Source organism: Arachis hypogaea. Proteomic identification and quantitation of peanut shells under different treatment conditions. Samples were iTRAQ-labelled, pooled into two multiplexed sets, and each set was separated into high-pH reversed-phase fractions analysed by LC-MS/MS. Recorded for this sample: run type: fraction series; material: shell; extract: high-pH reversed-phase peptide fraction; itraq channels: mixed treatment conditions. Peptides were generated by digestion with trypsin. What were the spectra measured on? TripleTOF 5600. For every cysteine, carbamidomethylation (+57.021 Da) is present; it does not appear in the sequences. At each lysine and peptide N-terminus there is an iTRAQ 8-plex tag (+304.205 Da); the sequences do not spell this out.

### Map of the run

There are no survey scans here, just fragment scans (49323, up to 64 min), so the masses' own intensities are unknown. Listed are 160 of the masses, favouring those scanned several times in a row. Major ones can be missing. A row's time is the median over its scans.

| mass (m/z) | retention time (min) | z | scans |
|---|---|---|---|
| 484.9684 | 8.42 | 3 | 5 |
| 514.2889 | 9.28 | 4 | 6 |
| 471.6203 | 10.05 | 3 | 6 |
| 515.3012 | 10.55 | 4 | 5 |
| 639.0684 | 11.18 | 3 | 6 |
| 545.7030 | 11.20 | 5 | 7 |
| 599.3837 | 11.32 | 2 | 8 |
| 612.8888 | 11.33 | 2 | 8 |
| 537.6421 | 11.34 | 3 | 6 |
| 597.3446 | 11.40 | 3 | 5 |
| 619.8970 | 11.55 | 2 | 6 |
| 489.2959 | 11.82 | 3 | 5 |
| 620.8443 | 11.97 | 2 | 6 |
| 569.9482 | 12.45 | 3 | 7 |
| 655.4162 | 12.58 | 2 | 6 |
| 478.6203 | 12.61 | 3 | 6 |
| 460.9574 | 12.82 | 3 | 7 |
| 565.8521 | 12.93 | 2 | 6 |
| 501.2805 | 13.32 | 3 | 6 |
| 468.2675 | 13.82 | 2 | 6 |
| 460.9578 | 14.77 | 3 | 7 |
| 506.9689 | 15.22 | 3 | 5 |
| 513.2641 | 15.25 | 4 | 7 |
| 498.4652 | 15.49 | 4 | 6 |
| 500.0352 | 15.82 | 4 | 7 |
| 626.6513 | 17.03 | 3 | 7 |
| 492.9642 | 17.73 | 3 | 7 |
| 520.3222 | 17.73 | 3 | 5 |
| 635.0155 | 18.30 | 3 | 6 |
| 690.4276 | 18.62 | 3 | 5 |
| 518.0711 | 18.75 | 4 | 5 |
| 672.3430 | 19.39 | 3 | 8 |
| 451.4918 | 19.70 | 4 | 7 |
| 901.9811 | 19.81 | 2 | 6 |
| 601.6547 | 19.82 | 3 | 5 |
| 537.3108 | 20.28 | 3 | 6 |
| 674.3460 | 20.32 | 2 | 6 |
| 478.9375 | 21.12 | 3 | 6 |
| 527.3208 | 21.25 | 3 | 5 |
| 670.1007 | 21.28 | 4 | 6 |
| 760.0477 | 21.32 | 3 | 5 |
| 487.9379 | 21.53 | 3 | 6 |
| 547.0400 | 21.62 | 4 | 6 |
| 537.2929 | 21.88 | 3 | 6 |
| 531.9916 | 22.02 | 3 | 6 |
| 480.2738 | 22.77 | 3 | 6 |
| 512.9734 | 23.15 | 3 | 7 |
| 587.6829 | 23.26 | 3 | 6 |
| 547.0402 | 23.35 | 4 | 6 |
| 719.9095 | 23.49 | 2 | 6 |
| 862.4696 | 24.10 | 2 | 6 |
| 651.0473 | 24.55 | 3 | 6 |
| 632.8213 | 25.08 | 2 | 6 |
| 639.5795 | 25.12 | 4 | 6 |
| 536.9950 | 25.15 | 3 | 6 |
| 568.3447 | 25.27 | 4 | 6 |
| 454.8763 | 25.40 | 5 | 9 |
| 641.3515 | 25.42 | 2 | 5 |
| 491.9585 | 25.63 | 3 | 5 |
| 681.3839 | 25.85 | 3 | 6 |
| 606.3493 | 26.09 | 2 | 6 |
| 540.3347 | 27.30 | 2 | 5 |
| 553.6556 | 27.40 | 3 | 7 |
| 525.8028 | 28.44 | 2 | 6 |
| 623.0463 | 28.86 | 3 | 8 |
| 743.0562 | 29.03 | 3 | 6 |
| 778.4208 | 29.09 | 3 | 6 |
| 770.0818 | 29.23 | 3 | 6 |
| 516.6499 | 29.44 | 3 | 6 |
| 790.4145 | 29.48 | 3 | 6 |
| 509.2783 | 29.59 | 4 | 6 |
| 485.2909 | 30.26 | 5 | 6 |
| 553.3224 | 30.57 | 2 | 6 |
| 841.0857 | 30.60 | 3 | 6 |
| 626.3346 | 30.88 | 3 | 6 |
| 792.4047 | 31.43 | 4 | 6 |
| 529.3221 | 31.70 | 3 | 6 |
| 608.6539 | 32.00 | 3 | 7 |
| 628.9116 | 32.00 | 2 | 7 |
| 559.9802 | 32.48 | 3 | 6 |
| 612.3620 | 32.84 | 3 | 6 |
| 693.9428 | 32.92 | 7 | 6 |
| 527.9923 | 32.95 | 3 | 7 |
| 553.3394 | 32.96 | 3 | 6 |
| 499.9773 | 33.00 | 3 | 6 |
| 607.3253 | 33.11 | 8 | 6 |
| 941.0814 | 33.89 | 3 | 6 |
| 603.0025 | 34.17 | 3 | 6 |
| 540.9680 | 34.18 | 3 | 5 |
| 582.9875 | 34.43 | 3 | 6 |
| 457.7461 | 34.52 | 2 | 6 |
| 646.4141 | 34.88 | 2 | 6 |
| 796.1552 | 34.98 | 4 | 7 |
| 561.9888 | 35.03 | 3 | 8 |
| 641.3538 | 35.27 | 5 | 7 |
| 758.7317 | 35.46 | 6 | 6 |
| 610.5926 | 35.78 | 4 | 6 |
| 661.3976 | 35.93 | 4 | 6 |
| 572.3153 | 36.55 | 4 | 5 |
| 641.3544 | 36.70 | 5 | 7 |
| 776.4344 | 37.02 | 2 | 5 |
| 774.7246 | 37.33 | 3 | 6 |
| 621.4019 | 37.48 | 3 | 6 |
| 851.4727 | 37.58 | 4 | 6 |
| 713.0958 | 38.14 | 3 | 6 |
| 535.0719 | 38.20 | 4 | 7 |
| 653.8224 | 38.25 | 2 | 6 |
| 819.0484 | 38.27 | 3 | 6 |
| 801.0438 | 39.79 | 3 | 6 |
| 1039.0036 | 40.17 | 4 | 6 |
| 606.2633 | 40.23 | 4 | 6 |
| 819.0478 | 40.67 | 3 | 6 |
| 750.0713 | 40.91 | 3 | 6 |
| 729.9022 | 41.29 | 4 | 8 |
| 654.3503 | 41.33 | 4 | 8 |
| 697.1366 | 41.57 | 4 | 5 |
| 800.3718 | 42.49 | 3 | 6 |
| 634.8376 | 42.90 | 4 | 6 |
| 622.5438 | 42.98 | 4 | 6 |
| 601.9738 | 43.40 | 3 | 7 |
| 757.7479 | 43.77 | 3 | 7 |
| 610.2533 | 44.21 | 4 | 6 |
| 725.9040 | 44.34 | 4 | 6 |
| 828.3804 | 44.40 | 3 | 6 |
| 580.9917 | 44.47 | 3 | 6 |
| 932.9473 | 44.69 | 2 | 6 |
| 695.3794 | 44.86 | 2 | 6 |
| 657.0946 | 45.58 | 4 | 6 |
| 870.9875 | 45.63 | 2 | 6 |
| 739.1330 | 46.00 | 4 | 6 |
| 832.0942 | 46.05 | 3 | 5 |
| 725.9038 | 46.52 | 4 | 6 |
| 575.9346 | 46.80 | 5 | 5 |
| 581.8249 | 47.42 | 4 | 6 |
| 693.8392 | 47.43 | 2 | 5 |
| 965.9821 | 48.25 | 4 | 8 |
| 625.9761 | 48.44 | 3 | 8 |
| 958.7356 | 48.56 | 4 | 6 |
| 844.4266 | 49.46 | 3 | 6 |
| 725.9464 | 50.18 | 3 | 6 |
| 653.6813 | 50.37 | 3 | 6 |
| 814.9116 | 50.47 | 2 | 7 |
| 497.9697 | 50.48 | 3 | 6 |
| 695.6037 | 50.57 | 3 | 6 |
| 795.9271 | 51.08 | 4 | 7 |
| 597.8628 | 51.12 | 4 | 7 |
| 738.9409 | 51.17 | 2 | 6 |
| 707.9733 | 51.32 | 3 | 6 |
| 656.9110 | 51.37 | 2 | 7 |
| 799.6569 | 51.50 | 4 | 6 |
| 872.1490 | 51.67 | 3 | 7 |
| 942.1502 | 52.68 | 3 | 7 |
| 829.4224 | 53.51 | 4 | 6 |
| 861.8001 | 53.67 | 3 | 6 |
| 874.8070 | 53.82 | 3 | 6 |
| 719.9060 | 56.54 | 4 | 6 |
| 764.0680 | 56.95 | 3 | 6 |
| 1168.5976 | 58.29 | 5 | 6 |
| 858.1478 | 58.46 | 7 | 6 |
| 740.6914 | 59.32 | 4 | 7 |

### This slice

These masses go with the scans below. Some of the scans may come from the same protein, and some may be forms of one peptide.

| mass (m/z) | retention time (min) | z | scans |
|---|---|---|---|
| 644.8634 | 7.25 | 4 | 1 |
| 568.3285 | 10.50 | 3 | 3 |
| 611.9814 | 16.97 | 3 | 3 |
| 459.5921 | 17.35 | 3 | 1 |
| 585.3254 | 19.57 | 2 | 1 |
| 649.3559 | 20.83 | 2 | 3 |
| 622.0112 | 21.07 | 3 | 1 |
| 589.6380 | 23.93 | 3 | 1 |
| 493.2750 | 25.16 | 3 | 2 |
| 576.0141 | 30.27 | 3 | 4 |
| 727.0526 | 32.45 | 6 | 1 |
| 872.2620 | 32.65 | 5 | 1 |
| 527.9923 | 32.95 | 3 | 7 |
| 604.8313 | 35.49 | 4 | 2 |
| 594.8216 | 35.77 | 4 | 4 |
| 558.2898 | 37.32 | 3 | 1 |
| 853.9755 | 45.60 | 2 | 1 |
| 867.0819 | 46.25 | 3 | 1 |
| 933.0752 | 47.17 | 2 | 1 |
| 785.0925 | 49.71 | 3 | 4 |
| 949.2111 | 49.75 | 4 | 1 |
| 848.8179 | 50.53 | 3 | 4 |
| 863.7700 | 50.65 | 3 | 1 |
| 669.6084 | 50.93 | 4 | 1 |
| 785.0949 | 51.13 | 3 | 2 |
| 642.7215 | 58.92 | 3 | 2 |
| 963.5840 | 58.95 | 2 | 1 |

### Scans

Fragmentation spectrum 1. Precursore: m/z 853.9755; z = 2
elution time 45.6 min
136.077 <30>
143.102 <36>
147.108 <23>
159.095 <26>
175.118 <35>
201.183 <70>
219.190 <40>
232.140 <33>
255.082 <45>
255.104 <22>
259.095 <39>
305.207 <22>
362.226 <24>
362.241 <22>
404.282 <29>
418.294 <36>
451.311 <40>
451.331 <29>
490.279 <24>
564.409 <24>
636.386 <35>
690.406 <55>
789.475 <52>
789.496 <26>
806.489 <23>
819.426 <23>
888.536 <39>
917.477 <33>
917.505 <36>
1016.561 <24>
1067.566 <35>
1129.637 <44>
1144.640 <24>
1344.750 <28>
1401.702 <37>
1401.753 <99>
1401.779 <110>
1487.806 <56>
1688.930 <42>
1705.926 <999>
Fragment assignments: [(175.12, "y1"), (232.14, "y2"), (362.24, "b1"), (690.41, "b4"), (789.48, "b5"), (888.54, "b6"), (917.48, "y8"), (1016.56, "y9"), (1129.64, "y10"), (1344.75, "y12")]
Best match: GQSLVVWAISEGR with an M+1 precursor [fairly high]

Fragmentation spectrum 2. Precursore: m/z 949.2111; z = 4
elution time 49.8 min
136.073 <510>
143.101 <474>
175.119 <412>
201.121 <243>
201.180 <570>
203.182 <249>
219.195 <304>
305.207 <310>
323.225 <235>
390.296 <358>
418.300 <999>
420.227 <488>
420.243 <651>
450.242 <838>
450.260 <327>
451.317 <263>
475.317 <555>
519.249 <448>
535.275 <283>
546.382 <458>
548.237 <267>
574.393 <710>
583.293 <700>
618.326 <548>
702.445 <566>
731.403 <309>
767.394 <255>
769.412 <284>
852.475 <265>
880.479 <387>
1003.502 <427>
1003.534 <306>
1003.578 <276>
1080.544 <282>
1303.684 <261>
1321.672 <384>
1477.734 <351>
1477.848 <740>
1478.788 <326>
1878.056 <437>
Fragment assignments: [(136.07, "immonium Y"), (175.12, "y1"), (420.24, "b1"), (519.25, "y4"), (583.29, "b2"), (618.33, "y5"), (731.40, "y6"), (767.39, "b4"), (852.48, "a5"), (880.48, "b5"), (1003.50, "y9")]
Best match: DYPSLESDNTLNDYSTVDDLDIGSQLVENTR with an M+1 precursor [medium]; DYPSLESDNTLN(deam)DYSTVDDLDIGSQLVENTR [very low]; DYPSLESDN(deam)TLNDYSTVDDLDIGSQLVENTR [very low]
Either deamidation, or the instrument picked a heavier isotope.

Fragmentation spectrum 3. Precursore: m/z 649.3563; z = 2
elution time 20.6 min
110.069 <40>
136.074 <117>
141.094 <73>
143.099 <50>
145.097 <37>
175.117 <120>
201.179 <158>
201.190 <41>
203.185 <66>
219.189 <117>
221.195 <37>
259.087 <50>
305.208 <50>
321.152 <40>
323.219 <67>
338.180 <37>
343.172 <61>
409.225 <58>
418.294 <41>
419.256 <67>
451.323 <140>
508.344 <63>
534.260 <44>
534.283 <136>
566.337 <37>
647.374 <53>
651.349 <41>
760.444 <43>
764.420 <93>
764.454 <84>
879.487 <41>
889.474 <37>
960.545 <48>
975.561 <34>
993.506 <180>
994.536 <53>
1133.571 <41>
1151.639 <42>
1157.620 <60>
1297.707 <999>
Fragment assignments: [(136.07, "immonium Y"), (175.12, "y1"), (321.15, "y2-NH3"), (338.18, "y2"), (409.23, "y3"), (419.26, "b1"), (534.28, "b2"), (647.37, "b3"), (651.35, "y5"), (760.44, "b4"), (764.42, "y6"), (960.55, "b6"), (1297.71, "precursor")]
Best match: NDILEAYR [high]

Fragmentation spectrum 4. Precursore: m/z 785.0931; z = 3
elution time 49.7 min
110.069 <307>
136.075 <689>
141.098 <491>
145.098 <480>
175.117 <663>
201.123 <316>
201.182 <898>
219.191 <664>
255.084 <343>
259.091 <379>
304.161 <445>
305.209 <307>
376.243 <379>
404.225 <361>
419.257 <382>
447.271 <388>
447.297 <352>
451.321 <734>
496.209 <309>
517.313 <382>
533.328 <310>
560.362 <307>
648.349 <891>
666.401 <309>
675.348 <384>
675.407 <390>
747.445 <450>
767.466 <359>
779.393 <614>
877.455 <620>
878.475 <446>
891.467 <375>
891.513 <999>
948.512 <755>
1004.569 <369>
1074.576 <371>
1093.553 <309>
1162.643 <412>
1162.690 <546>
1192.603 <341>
Fragment assignments: [(175.12, "y1"), (305.21, "intact tag"), (376.24, "b1"), (404.23, "y3"), (517.31, "y4"), (560.36, "b3"), (675.41, "b4"), (877.46, "b6"), (891.51, "y7"), (1004.57, "y8"), (1162.64, "y10")]
Best match: AAIDSN(deam)SQVGTIFQVLQTR [fairly high]

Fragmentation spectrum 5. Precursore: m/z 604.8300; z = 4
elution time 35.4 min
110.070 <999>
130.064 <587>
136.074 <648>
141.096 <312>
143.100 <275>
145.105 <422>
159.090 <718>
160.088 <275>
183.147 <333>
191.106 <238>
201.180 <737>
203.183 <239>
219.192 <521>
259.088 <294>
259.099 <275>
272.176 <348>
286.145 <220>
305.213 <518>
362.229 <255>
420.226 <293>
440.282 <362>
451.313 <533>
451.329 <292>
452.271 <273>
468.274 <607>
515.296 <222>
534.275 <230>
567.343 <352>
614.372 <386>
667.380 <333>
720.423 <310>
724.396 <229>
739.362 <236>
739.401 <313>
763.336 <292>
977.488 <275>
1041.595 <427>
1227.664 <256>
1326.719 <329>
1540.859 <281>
Fragment assignments: [(110.07, "immonium H"), (136.07, "immonium Y"), (159.09, "immonium W"), (272.18, "y2"), (305.21, "intact tag"), (440.28, "a1"), (468.27, "b1"), (515.30, "y4"), (567.34, "b2"), (720.42, "y13 2+"), (739.40, "b4"), (977.49, "b6"), (1041.60, "y9"), (1227.66, "y11"), (1326.72, "y12"), (1540.86, "y14")]
Best match: YVN(deam)GHTLVADGGLWLSRPR [fairly high]

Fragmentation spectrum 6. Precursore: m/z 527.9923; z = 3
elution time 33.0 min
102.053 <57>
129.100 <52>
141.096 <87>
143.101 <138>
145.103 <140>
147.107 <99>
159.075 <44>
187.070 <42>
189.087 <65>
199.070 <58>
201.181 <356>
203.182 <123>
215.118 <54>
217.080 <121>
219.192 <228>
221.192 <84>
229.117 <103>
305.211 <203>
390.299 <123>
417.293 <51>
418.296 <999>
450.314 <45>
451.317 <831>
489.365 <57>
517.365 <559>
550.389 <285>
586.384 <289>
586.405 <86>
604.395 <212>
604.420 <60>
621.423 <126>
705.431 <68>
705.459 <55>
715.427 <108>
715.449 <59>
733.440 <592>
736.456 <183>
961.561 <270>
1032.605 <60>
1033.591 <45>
Fragment assignments: [(102.05, "immonium E"), (159.08, "int. DA-CO"), (187.07, "int. DA"), (189.09, "int. SE-CO"), (199.07, "int. SE-H2O"), (217.08, "int. SE"), (229.12, "int. ID"), (305.21, "intact tag"), (390.30, "a1"), (418.30, "b1"), (451.32, "y1"), (489.37, "a2"), (517.37, "b2"), (550.39, "y2"), (586.38, "b3-H2O"), (604.40, "b3"), (621.42, "y3"), (715.43, "b4-H2O"), (733.44, "b4"), (736.46, "y4"), (961.56, "b6"), (1032.61, "b7")]
Best match: LVSEIDAVK [high]

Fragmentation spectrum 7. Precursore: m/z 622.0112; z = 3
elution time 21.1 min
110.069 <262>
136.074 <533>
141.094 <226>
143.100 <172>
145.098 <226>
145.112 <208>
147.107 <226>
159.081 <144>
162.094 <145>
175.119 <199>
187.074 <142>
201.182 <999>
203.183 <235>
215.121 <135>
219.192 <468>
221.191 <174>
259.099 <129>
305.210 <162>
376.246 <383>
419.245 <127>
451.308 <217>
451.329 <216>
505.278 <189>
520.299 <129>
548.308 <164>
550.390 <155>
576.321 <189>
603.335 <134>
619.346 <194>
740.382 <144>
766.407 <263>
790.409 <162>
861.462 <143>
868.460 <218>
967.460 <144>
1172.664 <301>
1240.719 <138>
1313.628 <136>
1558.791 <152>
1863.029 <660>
Fragment assignments: [(305.21, "intact tag"), (376.25, "b1"), (451.31, "y1"), (550.39, "y2"), (576.32, "b3"), (1172.66, "y7"), (1313.63, "b9")]
Best match: AEADFGRFDVK with an M+1 precursor [medium]

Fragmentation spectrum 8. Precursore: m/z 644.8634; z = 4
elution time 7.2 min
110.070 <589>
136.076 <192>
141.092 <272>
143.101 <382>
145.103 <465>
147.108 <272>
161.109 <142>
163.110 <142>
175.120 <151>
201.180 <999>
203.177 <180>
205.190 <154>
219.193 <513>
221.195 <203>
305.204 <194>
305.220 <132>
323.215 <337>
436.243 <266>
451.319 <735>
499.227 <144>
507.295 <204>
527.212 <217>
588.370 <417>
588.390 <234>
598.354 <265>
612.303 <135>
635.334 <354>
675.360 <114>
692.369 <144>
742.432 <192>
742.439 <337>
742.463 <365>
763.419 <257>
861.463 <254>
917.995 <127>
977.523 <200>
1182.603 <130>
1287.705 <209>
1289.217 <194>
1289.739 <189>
Fragment assignments: [(110.07, "immonium H"), (451.32, "y1"), (507.30, "b2"), (527.21, "int. PGEGGE"), (588.37, "y2"), (598.35, "b6 2+"), (692.37, "b4"), (742.46, "y4"), (763.42, "b5"), (861.46, "b12 2+"), (918.00, "b13 2+")]
Best match: MAQGAKPGEGGELPGHK [high]

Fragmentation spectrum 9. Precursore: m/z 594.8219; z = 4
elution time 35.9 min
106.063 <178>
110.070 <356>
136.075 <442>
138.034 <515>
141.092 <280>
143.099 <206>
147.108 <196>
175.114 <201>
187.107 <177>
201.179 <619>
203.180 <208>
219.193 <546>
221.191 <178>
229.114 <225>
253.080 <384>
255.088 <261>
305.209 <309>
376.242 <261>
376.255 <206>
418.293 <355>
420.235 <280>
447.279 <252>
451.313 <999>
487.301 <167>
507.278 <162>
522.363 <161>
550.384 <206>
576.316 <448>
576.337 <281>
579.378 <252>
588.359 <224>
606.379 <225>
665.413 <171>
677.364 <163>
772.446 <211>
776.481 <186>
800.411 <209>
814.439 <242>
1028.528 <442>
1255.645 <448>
Fragment assignments: [(110.07, "immonium H"), (305.21, "intact tag"), (420.24, "b1"), (451.31, "y1"), (507.28, "b2"), (550.38, "y2"), (665.41, "y3"), (677.36, "b4"), (814.44, "b5"), (1028.53, "b7"), (1255.65, "b9")]
Best match: N(deam)SLGHVDLNIDDLDVK [high]

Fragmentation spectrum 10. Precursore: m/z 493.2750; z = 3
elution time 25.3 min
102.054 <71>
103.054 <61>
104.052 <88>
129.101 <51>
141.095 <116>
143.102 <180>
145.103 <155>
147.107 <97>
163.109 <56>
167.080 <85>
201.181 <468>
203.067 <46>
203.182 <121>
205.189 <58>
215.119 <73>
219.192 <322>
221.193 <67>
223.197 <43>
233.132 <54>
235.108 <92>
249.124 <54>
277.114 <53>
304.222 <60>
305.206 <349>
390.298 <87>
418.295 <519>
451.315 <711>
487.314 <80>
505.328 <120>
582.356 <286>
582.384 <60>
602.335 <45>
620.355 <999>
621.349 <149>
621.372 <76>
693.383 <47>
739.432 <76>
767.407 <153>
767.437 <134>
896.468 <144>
Fragment assignments: [(102.05, "immonium E"), (104.05, "immonium M"), (203.07, "int. SD"), (390.30, "a1"), (418.30, "b1"), (451.32, "y1"), (487.31, "b2-H2O"), (505.33, "b2"), (582.36, "y2"), (602.34, "b3-H2O"), (620.36, "b3"), (693.38, "y3-H2O"), (896.47, "b5")]
Best match: ISDFEMK [fairly high]

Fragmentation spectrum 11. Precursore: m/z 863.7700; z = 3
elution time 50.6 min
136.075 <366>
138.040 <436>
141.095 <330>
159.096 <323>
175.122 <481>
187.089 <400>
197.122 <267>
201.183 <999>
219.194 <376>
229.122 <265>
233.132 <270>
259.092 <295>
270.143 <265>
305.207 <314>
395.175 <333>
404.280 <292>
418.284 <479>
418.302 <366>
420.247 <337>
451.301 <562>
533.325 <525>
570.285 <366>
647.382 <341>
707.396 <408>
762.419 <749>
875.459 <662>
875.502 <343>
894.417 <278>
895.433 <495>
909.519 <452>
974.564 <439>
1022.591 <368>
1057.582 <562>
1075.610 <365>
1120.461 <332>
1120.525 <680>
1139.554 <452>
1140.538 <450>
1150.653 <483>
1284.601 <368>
Fragment assignments: [(136.08, "immonium Y"), (175.12, "y1"), (570.29, "y10 2+"), (707.40, "y6"), (762.42, "b4"), (909.52, "b5"), (1022.59, "b6"), (1139.55, "y10"), (1150.65, "b7")]
Best match: TQLDFLQQ(deam)GLPGYDQFGISR with an M+1 precursor [low]

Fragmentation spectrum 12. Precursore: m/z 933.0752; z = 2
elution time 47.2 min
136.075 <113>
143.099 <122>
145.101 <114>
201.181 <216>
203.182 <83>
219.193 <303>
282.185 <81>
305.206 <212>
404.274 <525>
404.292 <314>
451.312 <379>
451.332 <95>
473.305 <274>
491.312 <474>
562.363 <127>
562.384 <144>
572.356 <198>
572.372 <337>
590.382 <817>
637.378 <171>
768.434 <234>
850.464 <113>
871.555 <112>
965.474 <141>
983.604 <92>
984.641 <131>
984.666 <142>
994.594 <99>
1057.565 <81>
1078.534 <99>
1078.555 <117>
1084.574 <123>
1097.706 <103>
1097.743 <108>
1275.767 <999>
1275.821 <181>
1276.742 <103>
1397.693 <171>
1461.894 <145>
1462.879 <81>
Fragment assignments: [(404.27, "b1"), (451.31, "y1"), (473.31, "b2-H2O"), (491.31, "b2"), (562.38, "a3"), (572.37, "b3-H2O"), (590.38, "b3"), (637.38, "y3"), (768.43, "y4"), (871.56, "b6"), (984.64, "b7"), (994.59, "y6"), (1097.71, "b8"), (1275.77, "y9"), (1461.89, "y11")]
Best match: VSVPALLIMGEK [high]

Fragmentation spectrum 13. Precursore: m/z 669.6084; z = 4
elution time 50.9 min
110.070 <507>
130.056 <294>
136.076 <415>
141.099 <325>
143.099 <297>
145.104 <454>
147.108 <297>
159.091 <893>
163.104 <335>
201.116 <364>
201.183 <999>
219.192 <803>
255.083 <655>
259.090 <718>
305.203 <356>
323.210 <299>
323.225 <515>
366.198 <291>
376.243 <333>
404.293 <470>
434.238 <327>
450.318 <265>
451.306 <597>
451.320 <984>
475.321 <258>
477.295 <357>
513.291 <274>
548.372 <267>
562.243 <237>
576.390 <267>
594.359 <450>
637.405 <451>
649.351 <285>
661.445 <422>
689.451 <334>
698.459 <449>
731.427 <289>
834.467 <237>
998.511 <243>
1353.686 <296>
Fragment assignments: [(110.07, "immonium H"), (136.08, "immonium Y"), (159.09, "immonium W"), (376.24, "b1"), (451.32, "y1"), (594.36, "b3"), (637.41, "y2"), (731.43, "b4"), (1353.69, "b10")]
Best match: AFAHVSAYDSAVSEWLWK [fairly high]

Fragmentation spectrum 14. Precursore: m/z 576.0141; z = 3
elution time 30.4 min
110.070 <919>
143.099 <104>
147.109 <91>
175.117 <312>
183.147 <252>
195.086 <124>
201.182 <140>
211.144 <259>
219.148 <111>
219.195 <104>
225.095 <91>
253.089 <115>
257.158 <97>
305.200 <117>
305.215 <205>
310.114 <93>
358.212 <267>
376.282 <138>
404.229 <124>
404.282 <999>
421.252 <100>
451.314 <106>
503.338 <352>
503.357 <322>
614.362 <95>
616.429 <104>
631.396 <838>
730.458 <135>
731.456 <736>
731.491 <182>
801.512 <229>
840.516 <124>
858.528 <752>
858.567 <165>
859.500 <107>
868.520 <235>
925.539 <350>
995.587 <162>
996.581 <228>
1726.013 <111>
Fragment assignments: [(110.07, "immonium H"), (175.12, "y1"), (195.09, "int. HG"), (211.14, "int. PI"), (257.16, "y2-NH3"), (305.22, "intact tag"), (310.11, "int. DHG"), (358.21, "int. PIF"), (376.28, "a1"), (404.23, "y3-NH3"), (404.28, "b1"), (421.25, "y3"), (503.36, "b2"), (614.36, "y5-NH3"), (616.43, "b3"), (631.40, "y5"), (730.46, "y6"), (731.46, "b4"), (801.51, "y7"), (858.53, "y8"), (868.52, "b5"), (925.54, "b6"), (995.59, "y9"), (996.58, "b7")]
Best match: VVIDHGAVPIFVR [high]

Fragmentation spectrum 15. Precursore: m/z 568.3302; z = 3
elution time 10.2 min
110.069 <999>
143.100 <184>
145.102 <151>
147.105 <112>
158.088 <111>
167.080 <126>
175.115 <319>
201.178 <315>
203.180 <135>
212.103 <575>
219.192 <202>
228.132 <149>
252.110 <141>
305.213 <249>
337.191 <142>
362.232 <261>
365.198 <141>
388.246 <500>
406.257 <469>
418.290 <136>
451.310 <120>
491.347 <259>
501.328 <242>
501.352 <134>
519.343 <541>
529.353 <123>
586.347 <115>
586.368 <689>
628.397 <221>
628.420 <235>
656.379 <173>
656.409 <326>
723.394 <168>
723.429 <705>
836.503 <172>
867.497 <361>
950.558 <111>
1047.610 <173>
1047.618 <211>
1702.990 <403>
Fragment assignments: [(110.07, "immonium H"), (212.10, "int. PN"), (252.11, "int. HGG"), (305.21, "intact tag"), (406.26, "b1"), (491.35, "a2"), (501.33, "b2-H2O"), (519.34, "b2"), (529.35, "y5"), (586.37, "y6"), (628.40, "a3"), (656.41, "b3"), (723.43, "y7"), (836.50, "y8"), (867.50, "b5"), (950.56, "y9"), (1047.61, "y10")]
Best match: TLHPNIHGGILAR [fairly high]

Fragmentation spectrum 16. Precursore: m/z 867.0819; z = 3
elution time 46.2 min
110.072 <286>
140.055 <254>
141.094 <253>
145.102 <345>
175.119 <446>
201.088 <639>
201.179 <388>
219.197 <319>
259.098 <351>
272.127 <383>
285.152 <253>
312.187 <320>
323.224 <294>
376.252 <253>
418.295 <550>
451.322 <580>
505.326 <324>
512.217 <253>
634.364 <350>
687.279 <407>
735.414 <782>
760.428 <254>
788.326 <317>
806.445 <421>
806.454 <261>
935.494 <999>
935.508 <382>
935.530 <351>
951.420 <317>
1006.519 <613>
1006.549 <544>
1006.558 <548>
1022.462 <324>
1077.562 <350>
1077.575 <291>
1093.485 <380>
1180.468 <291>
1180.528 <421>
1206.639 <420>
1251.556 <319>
Fragment assignments: [(110.07, "immonium H"), (175.12, "y1"), (201.09, "int. AE"), (418.30, "b1"), (505.33, "b2"), (634.36, "b3"), (687.28, "y5"), (735.41, "b4"), (788.33, "y6"), (806.45, "b5"), (935.49, "b6"), (1006.55, "b7"), (1077.58, "b8"), (1093.49, "y9"), (1180.53, "y10"), (1206.64, "b9"), (1251.56, "y11")]
Best match: LSETAEAAEAAASAAYTMDEHR [high]

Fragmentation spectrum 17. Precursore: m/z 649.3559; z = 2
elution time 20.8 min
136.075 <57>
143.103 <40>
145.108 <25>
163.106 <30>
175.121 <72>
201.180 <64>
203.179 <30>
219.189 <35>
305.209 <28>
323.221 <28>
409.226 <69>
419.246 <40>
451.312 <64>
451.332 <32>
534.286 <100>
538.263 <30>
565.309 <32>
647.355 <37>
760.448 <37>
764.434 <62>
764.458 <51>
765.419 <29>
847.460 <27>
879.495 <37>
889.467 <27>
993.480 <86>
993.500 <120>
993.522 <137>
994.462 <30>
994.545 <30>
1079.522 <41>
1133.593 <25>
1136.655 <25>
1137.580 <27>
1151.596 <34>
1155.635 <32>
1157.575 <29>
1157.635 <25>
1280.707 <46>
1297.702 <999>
Same precursor as scan 3 and at about the same time. The peaks in common include that scan's b2, b4, y1, y3 and y6.
Fragment assignments: [(136.08, "immonium Y"), (175.12, "y1"), (409.23, "y3"), (534.29, "b2"), (538.26, "y4"), (647.36, "b3"), (760.45, "b4"), (764.43, "y6")]
Best match: NDILEAYR [fairly high]

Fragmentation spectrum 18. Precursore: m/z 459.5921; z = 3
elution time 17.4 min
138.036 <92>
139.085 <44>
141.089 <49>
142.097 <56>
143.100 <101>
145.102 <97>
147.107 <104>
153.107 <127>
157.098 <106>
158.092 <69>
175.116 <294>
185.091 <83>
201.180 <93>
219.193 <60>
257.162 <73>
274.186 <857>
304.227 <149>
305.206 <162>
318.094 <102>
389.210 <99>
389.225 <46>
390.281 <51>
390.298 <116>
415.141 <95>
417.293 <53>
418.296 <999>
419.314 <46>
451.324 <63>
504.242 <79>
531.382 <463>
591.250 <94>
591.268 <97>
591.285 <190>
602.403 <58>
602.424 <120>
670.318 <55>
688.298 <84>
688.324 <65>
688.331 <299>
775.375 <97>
Fragment assignments: [(157.10, "int. SP-CO"), (158.09, "y1-NH3"), (175.12, "y1"), (185.09, "int. SP"), (257.16, "y2-NH3"), (274.19, "y2"), (318.09, "int. SDD"), (389.21, "y3"), (390.30, "a1"), (418.30, "b1"), (504.24, "y4"), (531.38, "b2"), (591.27, "y5"), (602.42, "b3"), (670.32, "y6-H2O"), (688.32, "y6")]
Best match: LLASPSDDVR [high]

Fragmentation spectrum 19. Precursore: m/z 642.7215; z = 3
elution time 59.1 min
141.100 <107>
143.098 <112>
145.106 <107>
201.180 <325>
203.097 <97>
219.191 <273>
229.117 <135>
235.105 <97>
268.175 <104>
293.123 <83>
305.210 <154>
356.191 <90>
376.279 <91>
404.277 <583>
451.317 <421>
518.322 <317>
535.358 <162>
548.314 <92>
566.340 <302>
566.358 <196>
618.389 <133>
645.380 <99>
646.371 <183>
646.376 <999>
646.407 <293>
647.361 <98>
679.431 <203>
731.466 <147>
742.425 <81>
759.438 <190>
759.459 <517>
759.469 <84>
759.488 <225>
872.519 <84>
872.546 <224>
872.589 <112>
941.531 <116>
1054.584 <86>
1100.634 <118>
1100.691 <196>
Fragment assignments: [(229.12, "int. ID"), (305.21, "intact tag"), (356.19, "int. NQL"), (376.28, "a1"), (404.28, "b1"), (451.32, "y1"), (518.32, "b2"), (566.34, "y2"), (618.39, "a3"), (646.38, "b3"), (679.43, "y3"), (731.47, "a4"), (759.47, "b4"), (872.55, "b5"), (941.53, "y5")]
Best match: VNQLIIDFLDK [high]

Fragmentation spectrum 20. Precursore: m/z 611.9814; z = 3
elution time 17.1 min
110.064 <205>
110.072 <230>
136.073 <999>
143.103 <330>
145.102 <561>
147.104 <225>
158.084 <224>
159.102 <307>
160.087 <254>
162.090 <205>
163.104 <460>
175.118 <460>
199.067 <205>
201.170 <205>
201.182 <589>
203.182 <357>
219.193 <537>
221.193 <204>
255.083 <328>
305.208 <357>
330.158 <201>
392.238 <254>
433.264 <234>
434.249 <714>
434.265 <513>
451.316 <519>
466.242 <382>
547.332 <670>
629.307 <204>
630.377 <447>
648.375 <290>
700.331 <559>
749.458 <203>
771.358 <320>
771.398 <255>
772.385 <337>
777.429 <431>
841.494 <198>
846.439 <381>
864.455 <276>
Fragment assignments: [(136.07, "immonium Y"), (175.12, "y1"), (305.21, "intact tag"), (434.25, "b1"), (466.24, "y3"), (547.33, "b2"), (629.31, "y4"), (630.38, "b3-H2O"), (648.38, "b3"), (700.33, "y5"), (771.36, "y6"), (777.43, "b4"), (846.44, "b5-H2O"), (864.46, "b5")]
Best match: ELTESAQAAYYQR [high]

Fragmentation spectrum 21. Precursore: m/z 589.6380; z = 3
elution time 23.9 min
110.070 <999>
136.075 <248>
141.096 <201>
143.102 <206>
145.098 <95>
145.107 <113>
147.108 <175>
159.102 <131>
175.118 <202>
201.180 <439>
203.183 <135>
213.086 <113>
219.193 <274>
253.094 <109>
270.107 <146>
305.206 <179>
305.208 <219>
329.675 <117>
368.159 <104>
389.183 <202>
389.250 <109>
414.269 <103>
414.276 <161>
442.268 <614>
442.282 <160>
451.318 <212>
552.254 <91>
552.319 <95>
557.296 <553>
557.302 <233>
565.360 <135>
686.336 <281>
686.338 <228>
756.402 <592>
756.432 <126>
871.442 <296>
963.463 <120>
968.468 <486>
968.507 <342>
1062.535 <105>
Fragment assignments: [(110.07, "immonium H"), (136.08, "immonium Y"), (175.12, "y1"), (213.09, "int. PN(deam)"), (270.11, "int. PN(deam)G"), (368.16, "int. GFY"), (389.25, "y3"), (414.28, "a1"), (442.27, "b1"), (552.32, "y4"), (557.30, "b2"), (686.34, "b3"), (756.40, "y6"), (871.44, "y7"), (968.47, "y8")]
Best match: HDELPN(deam)GFYITR [high]

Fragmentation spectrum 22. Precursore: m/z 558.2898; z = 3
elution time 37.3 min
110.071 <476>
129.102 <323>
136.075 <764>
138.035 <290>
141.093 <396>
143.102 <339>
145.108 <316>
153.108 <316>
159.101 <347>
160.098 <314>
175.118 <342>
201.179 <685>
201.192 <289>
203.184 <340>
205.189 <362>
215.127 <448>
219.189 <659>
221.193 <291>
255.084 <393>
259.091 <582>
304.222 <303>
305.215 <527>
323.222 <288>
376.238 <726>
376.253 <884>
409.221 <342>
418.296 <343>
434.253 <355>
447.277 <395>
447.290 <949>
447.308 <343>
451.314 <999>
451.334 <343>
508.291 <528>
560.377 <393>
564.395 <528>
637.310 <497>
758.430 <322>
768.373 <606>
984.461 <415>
Fragment assignments: [(175.12, "y1"), (305.22, "intact tag"), (376.25, "b1"), (409.22, "y3"), (447.29, "b2"), (508.29, "y4"), (560.38, "b3"), (758.43, "b5-H2O"), (768.37, "y6"), (984.46, "y8")]
Best match: AAIESEMEVFSR [high]

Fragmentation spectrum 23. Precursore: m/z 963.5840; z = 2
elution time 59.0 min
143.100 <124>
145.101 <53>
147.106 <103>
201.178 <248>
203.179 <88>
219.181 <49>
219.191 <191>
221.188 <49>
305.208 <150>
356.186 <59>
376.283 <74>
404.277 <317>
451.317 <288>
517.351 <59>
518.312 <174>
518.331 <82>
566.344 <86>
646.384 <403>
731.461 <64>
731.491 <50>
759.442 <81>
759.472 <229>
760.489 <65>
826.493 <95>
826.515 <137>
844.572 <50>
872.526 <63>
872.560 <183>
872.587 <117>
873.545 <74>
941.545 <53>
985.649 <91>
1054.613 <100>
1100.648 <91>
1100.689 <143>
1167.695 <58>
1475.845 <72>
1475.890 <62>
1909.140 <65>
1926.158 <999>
Same neutral mass as scan 19, at another charge and at about the same time. The peaks in common include scan 19's b1, b2, b3, b4, b5, y1 and y2.
Fragment assignments: [(376.28, "a1"), (404.28, "b1"), (451.32, "y1"), (518.33, "b2"), (566.34, "y2"), (646.38, "b3"), (759.47, "b4"), (826.49, "y4"), (872.56, "b5"), (985.65, "b6"), (1054.61, "y6"), (1100.65, "b7"), (1167.70, "y7"), (1475.85, "b10"), (1926.16, "precursor")]
Best match: VNQLIIDFLDK [high]

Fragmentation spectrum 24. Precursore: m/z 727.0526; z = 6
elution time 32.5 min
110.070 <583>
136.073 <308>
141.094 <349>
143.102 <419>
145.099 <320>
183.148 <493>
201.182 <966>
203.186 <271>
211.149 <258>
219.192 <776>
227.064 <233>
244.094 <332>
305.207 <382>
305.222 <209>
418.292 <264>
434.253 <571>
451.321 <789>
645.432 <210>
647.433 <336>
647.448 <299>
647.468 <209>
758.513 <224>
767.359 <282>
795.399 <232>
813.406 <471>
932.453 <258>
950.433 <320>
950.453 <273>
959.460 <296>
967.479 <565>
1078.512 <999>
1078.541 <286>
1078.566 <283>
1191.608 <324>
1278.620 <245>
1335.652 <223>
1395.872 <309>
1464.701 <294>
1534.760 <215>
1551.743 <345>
Fragment assignments: [(110.07, "immonium H"), (136.07, "immonium Y"), (244.09, "int. QD"), (434.25, "b1"), (451.32, "y1"), (647.43, "y3"), (767.36, "b11-H2O 2+"), (813.41, "b4"), (932.45, "b5-H2O"), (950.45, "b5"), (1078.51, "b6"), (1191.61, "b7"), (1278.62, "b8"), (1335.65, "b9"), (1464.70, "b10"), (1551.74, "b11")]
Best match: EYESHQLSGESMETPLLQDQELLGDSGKPVK [fairly high]

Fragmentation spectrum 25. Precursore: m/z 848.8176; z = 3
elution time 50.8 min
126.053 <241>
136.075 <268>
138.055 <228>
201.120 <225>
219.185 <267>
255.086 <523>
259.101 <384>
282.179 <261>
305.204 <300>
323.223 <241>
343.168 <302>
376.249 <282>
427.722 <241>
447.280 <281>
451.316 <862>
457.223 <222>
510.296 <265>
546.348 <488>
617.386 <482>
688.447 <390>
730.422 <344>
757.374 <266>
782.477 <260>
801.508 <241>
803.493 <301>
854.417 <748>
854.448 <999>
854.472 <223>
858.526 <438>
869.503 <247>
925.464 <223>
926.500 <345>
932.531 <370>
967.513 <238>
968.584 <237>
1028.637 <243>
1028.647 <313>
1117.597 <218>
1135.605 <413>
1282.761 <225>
Fragment assignments: nothing assigned
Best match: unassigned

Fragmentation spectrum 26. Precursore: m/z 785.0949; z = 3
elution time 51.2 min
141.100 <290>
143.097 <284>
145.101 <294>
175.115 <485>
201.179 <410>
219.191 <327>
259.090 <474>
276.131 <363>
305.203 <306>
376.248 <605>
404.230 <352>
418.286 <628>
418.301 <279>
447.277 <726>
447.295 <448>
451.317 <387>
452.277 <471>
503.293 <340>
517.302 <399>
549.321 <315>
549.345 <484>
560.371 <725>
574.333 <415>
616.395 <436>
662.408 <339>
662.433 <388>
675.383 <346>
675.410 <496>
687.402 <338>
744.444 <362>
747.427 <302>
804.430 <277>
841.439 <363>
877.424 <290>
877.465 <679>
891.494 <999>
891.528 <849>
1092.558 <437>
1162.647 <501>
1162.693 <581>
The same precursor as scan 4. Recurring here: scan 4's b1, b3, b4, b6, y3, y4, y7 and y10.
Fragment assignments: [(376.25, "b1"), (404.23, "y3"), (447.30, "b2"), (517.30, "y4"), (560.37, "b3"), (616.40, "y5"), (675.41, "b4"), (744.44, "y6"), (877.47, "b6"), (891.49, "y7"), (1092.56, "b8"), (1162.65, "y10")]
Best match: AAIDSN(deam)SQVGTIFQVLQTR [high]

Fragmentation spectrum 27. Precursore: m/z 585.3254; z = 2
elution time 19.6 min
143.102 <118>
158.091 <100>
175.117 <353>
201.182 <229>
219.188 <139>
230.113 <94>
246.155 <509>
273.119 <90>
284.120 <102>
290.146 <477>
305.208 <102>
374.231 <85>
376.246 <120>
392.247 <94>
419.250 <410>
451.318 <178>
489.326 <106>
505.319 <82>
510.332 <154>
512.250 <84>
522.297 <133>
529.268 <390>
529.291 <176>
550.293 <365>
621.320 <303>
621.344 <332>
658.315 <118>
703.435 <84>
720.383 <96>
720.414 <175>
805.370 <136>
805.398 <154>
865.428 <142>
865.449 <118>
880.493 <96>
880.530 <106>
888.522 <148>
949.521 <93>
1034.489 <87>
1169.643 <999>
Fragment assignments: [(158.09, "y1-NH3"), (175.12, "y1"), (273.12, "y2-NH3"), (290.15, "y2"), (305.21, "intact tag"), (392.25, "b1"), (505.32, "b2"), (880.49, "b5"), (1169.64, "precursor")]
Best match: SLFIDDR [high]

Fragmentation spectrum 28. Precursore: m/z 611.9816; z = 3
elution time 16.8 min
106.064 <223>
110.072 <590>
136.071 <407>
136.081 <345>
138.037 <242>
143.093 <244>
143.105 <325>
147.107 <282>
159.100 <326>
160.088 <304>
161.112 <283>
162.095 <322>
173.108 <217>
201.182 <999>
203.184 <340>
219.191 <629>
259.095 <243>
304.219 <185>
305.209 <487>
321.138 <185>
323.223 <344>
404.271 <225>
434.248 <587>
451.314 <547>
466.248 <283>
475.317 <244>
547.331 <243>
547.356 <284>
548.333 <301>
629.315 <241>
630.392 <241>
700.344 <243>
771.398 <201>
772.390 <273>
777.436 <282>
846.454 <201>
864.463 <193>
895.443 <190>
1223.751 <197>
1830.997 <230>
Same precursor as scan 20 and at about the same time. Shared peaks include that scan's b1, b2, b4, b5, y3, y4 and y5.
Fragment assignments: [(434.25, "b1"), (466.25, "y3"), (547.33, "b2"), (629.32, "y4"), (700.34, "y5"), (777.44, "b4"), (846.45, "b5-H2O"), (864.46, "b5")]
Best match: ELTESAQAAYYQR [high]

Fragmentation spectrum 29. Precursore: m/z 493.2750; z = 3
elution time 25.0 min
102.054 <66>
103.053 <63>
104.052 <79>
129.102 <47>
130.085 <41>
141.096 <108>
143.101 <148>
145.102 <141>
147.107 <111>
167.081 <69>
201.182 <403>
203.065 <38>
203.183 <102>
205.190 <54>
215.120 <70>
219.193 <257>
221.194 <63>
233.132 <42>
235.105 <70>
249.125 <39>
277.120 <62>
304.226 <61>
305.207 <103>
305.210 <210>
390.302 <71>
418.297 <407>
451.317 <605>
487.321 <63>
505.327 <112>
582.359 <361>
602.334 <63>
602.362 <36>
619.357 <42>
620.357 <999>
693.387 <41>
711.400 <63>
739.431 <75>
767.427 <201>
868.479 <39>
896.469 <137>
Same precursor as scan 10 and at about the same time. The peaks in common include scan 10's b1, b2, b3, b5, y1 and y2.
Fragment assignments: [(102.05, "immonium E"), (104.05, "immonium M"), (203.07, "int. SD"), (249.13, "int. FE-CO"), (277.12, "int. FE"), (305.21, "intact tag"), (390.30, "a1"), (418.30, "b1"), (451.32, "y1"), (487.32, "b2-H2O"), (505.33, "b2"), (582.36, "y2"), (620.36, "b3"), (693.39, "y3-H2O"), (711.40, "y3"), (739.43, "a4"), (767.43, "b4"), (896.47, "b5")]
Best match: ISDFEMK [fairly high]

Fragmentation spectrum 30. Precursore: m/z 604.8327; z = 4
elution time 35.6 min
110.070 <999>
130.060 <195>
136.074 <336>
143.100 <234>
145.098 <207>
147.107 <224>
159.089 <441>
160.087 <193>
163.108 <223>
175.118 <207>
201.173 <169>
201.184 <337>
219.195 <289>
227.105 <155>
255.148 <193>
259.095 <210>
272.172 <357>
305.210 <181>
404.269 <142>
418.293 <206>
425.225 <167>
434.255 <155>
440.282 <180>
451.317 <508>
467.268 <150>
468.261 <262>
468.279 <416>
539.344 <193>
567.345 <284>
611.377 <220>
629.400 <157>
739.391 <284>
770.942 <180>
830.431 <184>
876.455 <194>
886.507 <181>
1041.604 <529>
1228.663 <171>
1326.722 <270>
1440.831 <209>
Same precursor as scan 5 and at about the same time. Shared peaks include that scan's b1, b2, b4, y2, y9 and y12.
Fragment assignments: [(110.07, "immonium H"), (136.07, "immonium Y"), (159.09, "immonium W"), (175.12, "y1"), (255.15, "y2-NH3"), (272.17, "y2"), (440.28, "a1"), (468.28, "b1"), (539.34, "a2"), (567.35, "b2"), (739.39, "b4"), (770.94, "y14 2+"), (876.46, "b5"), (1041.60, "y9"), (1326.72, "y12")]
Best match: YVN(deam)GHTLVADGGLWLSRPR [fairly high]

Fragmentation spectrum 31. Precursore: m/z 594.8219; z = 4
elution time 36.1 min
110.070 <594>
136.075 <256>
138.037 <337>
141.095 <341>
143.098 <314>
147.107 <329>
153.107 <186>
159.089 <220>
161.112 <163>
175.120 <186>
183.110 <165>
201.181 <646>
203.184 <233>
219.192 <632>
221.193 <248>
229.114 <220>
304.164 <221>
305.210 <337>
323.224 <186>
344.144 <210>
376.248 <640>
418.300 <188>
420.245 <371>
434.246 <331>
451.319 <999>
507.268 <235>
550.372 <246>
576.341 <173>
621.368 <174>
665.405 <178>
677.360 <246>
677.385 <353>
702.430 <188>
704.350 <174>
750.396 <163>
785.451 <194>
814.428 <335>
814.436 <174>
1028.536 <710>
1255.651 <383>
Same precursor as scan 9 and at about the same time. Shared peaks include that scan's b1, b2, b5, b7, b9, y1 and y3.
Fragment assignments: [(110.07, "immonium H"), (344.14, "int. IDD"), (420.25, "b1"), (451.32, "y1"), (507.27, "b2"), (665.41, "y3"), (677.39, "b4"), (814.44, "b5"), (1028.54, "b7"), (1255.65, "b9")]
Best match: N(deam)SLGHVDLNIDDLDVK [high]

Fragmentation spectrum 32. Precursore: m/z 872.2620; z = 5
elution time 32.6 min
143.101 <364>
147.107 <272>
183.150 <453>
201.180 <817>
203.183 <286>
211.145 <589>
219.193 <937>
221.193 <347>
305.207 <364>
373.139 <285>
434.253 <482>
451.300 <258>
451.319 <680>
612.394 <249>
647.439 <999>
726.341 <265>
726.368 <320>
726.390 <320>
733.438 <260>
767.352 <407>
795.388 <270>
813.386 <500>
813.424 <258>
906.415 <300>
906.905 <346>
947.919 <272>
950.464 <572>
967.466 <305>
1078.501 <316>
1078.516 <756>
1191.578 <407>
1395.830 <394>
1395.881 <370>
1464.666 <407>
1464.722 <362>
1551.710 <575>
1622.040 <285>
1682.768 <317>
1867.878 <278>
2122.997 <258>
Same neutral mass as scan 24, in a different charge state and at about the same time. Recurring here: scan 24's b1, b5, b6, b11, y1 and y3.
Fragment assignments: [(183.15, "int. PL-CO"), (211.15, "int. PL"), (434.25, "b1"), (451.32, "y1"), (612.39, "y6 2+"), (647.44, "y3"), (726.37, "b3"), (767.35, "b11-H2O 2+"), (795.39, "b4-H2O"), (813.39, "b4"), (906.42, "b13 2+"), (947.92, "b14-H2O 2+"), (950.46, "b5"), (1078.52, "b6"), (1191.58, "b7"), (1395.83, "y8"), (1464.67, "b10"), (1551.71, "b11"), (1622.04, "y10"), (1682.77, "b12"), (2123.00, "b16")]
Best match: EYESHQLSGESMETPLLQDQELLGDSGKPVK [high]

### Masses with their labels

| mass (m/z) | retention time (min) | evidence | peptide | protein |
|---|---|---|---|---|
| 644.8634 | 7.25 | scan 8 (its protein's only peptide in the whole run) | MAQGAKPGEGGELPGHK | glutamate synthase (NADH) (A0A445CAS1) (rests on one peptide) |
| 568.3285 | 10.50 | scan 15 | TLHPNIHGGILAR | MGS-like domain-containing protein (A0A444XA98) |
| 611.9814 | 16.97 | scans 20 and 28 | ELTESAQAAYYQR | non-specific serine/threonine protein kinase (A0A445DSZ7) |
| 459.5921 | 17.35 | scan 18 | LLASPSDDVR | IBB domain-containing protein (A0A445BKU3) |
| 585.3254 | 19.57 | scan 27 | SLFIDDR | BED-type domain-containing protein (A0A445EMG9) |
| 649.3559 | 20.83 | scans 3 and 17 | NDILEAYR | MGS-like domain-containing protein (A0A444XA98) |
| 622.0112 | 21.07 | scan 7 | AEADFGRFDVK with an M+1 precursor (uncertain) | AB hydrolase-1 domain-containing protein (A0A445E095), if the peptide is right |
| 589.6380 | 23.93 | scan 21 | HDELPN(deam)GFYITR | AB hydrolase-1 domain-containing protein (A0A445E095) |
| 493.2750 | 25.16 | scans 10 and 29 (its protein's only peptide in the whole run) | ISDFEMK | DNA sliding clamp PCNA (A0A445CLH1) (rests on one peptide) |
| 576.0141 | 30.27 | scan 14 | VVIDHGAVPIFVR | IBB domain-containing protein (A0A445BKU3) |
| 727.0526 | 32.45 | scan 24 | EYESHQLSGESMETPLLQDQELLGDSGKPVK | V-type proton ATPase subunit a (A0A445A8H3) |
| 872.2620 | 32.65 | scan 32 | EYESHQLSGESMETPLLQDQELLGDSGKPVK | V-type proton ATPase subunit a (A0A445A8H3) |
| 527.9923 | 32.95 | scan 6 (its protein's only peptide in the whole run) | LVSEIDAVK | Stress-response A/B barrel domain-containing protein (A0A444Y7G3) (rests on one peptide) |
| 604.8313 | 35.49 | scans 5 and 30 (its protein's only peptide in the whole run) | YVN(deam)GHTLVADGGLWLSRPR | 2,4-dienoyl-CoA reductase [(3E)-enoyl-CoA-producing] (A0A445A3R7) (rests on one peptide) |
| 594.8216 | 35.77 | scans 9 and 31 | N(deam)SLGHVDLNIDDLDVK | V-type proton ATPase subunit a (A0A445A8H3) |
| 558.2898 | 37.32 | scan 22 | AAIESEMEVFSR | SLH domain-containing protein (A0A444YXI4) |
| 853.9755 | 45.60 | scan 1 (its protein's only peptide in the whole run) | GQSLVVWAISEGR with an M+1 precursor | glutamate synthase (NADH) (A0A445CAS1) (rests on one peptide) |
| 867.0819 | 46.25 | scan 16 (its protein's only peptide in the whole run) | LSETAEAAEAAASAAYTMDEHR | PH domain-containing protein (A0A445C3S4) (rests on one peptide) |
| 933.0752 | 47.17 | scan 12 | VSVPALLIMGEK | AB hydrolase-1 domain-containing protein (A0A445E095) |
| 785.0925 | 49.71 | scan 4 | AAIDSN(deam)SQVGTIFQVLQTR | V-type proton ATPase subunit a (A0A445A8H3) |
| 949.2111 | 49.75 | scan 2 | DYPSLESDNTLNDYSTVDDLDIGSQLVENTR with an M+1 precursor (uncertain) | SLH domain-containing protein (A0A444YXI4) |
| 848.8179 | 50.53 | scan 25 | unknown | - |
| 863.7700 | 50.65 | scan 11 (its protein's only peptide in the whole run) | TQLDFLQQ(deam)GLPGYDQFGISR with an M+1 precursor (only a guess) | Endonuclease/exonuclease/phosphatase domain-containing protein (A0A445AVE3), if the peptide is right (rests on one peptide) |
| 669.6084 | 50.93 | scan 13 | AFAHVSAYDSAVSEWLWK | MGS-like domain-containing protein (A0A444XA98) |
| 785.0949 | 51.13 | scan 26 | AAIDSN(deam)SQVGTIFQVLQTR | V-type proton ATPase subunit a (A0A445A8H3) |
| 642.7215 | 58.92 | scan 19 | VNQLIIDFLDK | AB hydrolase-1 domain-containing protein (A0A445E095) |
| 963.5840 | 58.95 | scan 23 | VNQLIIDFLDK | AB hydrolase-1 domain-containing protein (A0A445E095) |

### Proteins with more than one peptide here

- Scans 1 and 8: 2 peptides of glutamate synthase (NADH) (Ahy_A07g034061, A0A445CAS1). These scans cover residues 1159-1175 and 2228-2240 of its 2283 residues.
- Scans 2 and 22: 2 peptides of SLH domain-containing protein (Ahy_B05g073956, A0A444YXI4). These scans cover residues 171-201 and 717-728 of its 950 residues.
- Scans 3, 13, 15 and 17: 3 peptides of MGS-like domain-containing protein (Ahy_B10g106236, A0A444XA98). These scans cover residues 145-157, 254-271 and 367-374 of its 605 residues.
- Scans 4, 9, 24, 26, 31 and 32: 3 peptides of V-type proton ATPase subunit a (Ahy_B03g068060, A0A445A8H3). These scans cover residues 93-108, 160-190 and 363-381 of its 820 residues.
- Scans 12, 19, 21 and 23: 3 peptides of AB hydrolase-1 domain-containing protein (Ahy_A03g015315, A0A445E095). These scans cover residues 281-292, 337-347 and 503-514 of its 677 residues. Scan 7 may belong here too.
- Scans 14 and 18: 2 peptides of IBB domain-containing protein (Ahy_A09g044801, A0A445BKU3). These scans cover residues 155-177 of its 1183 residues.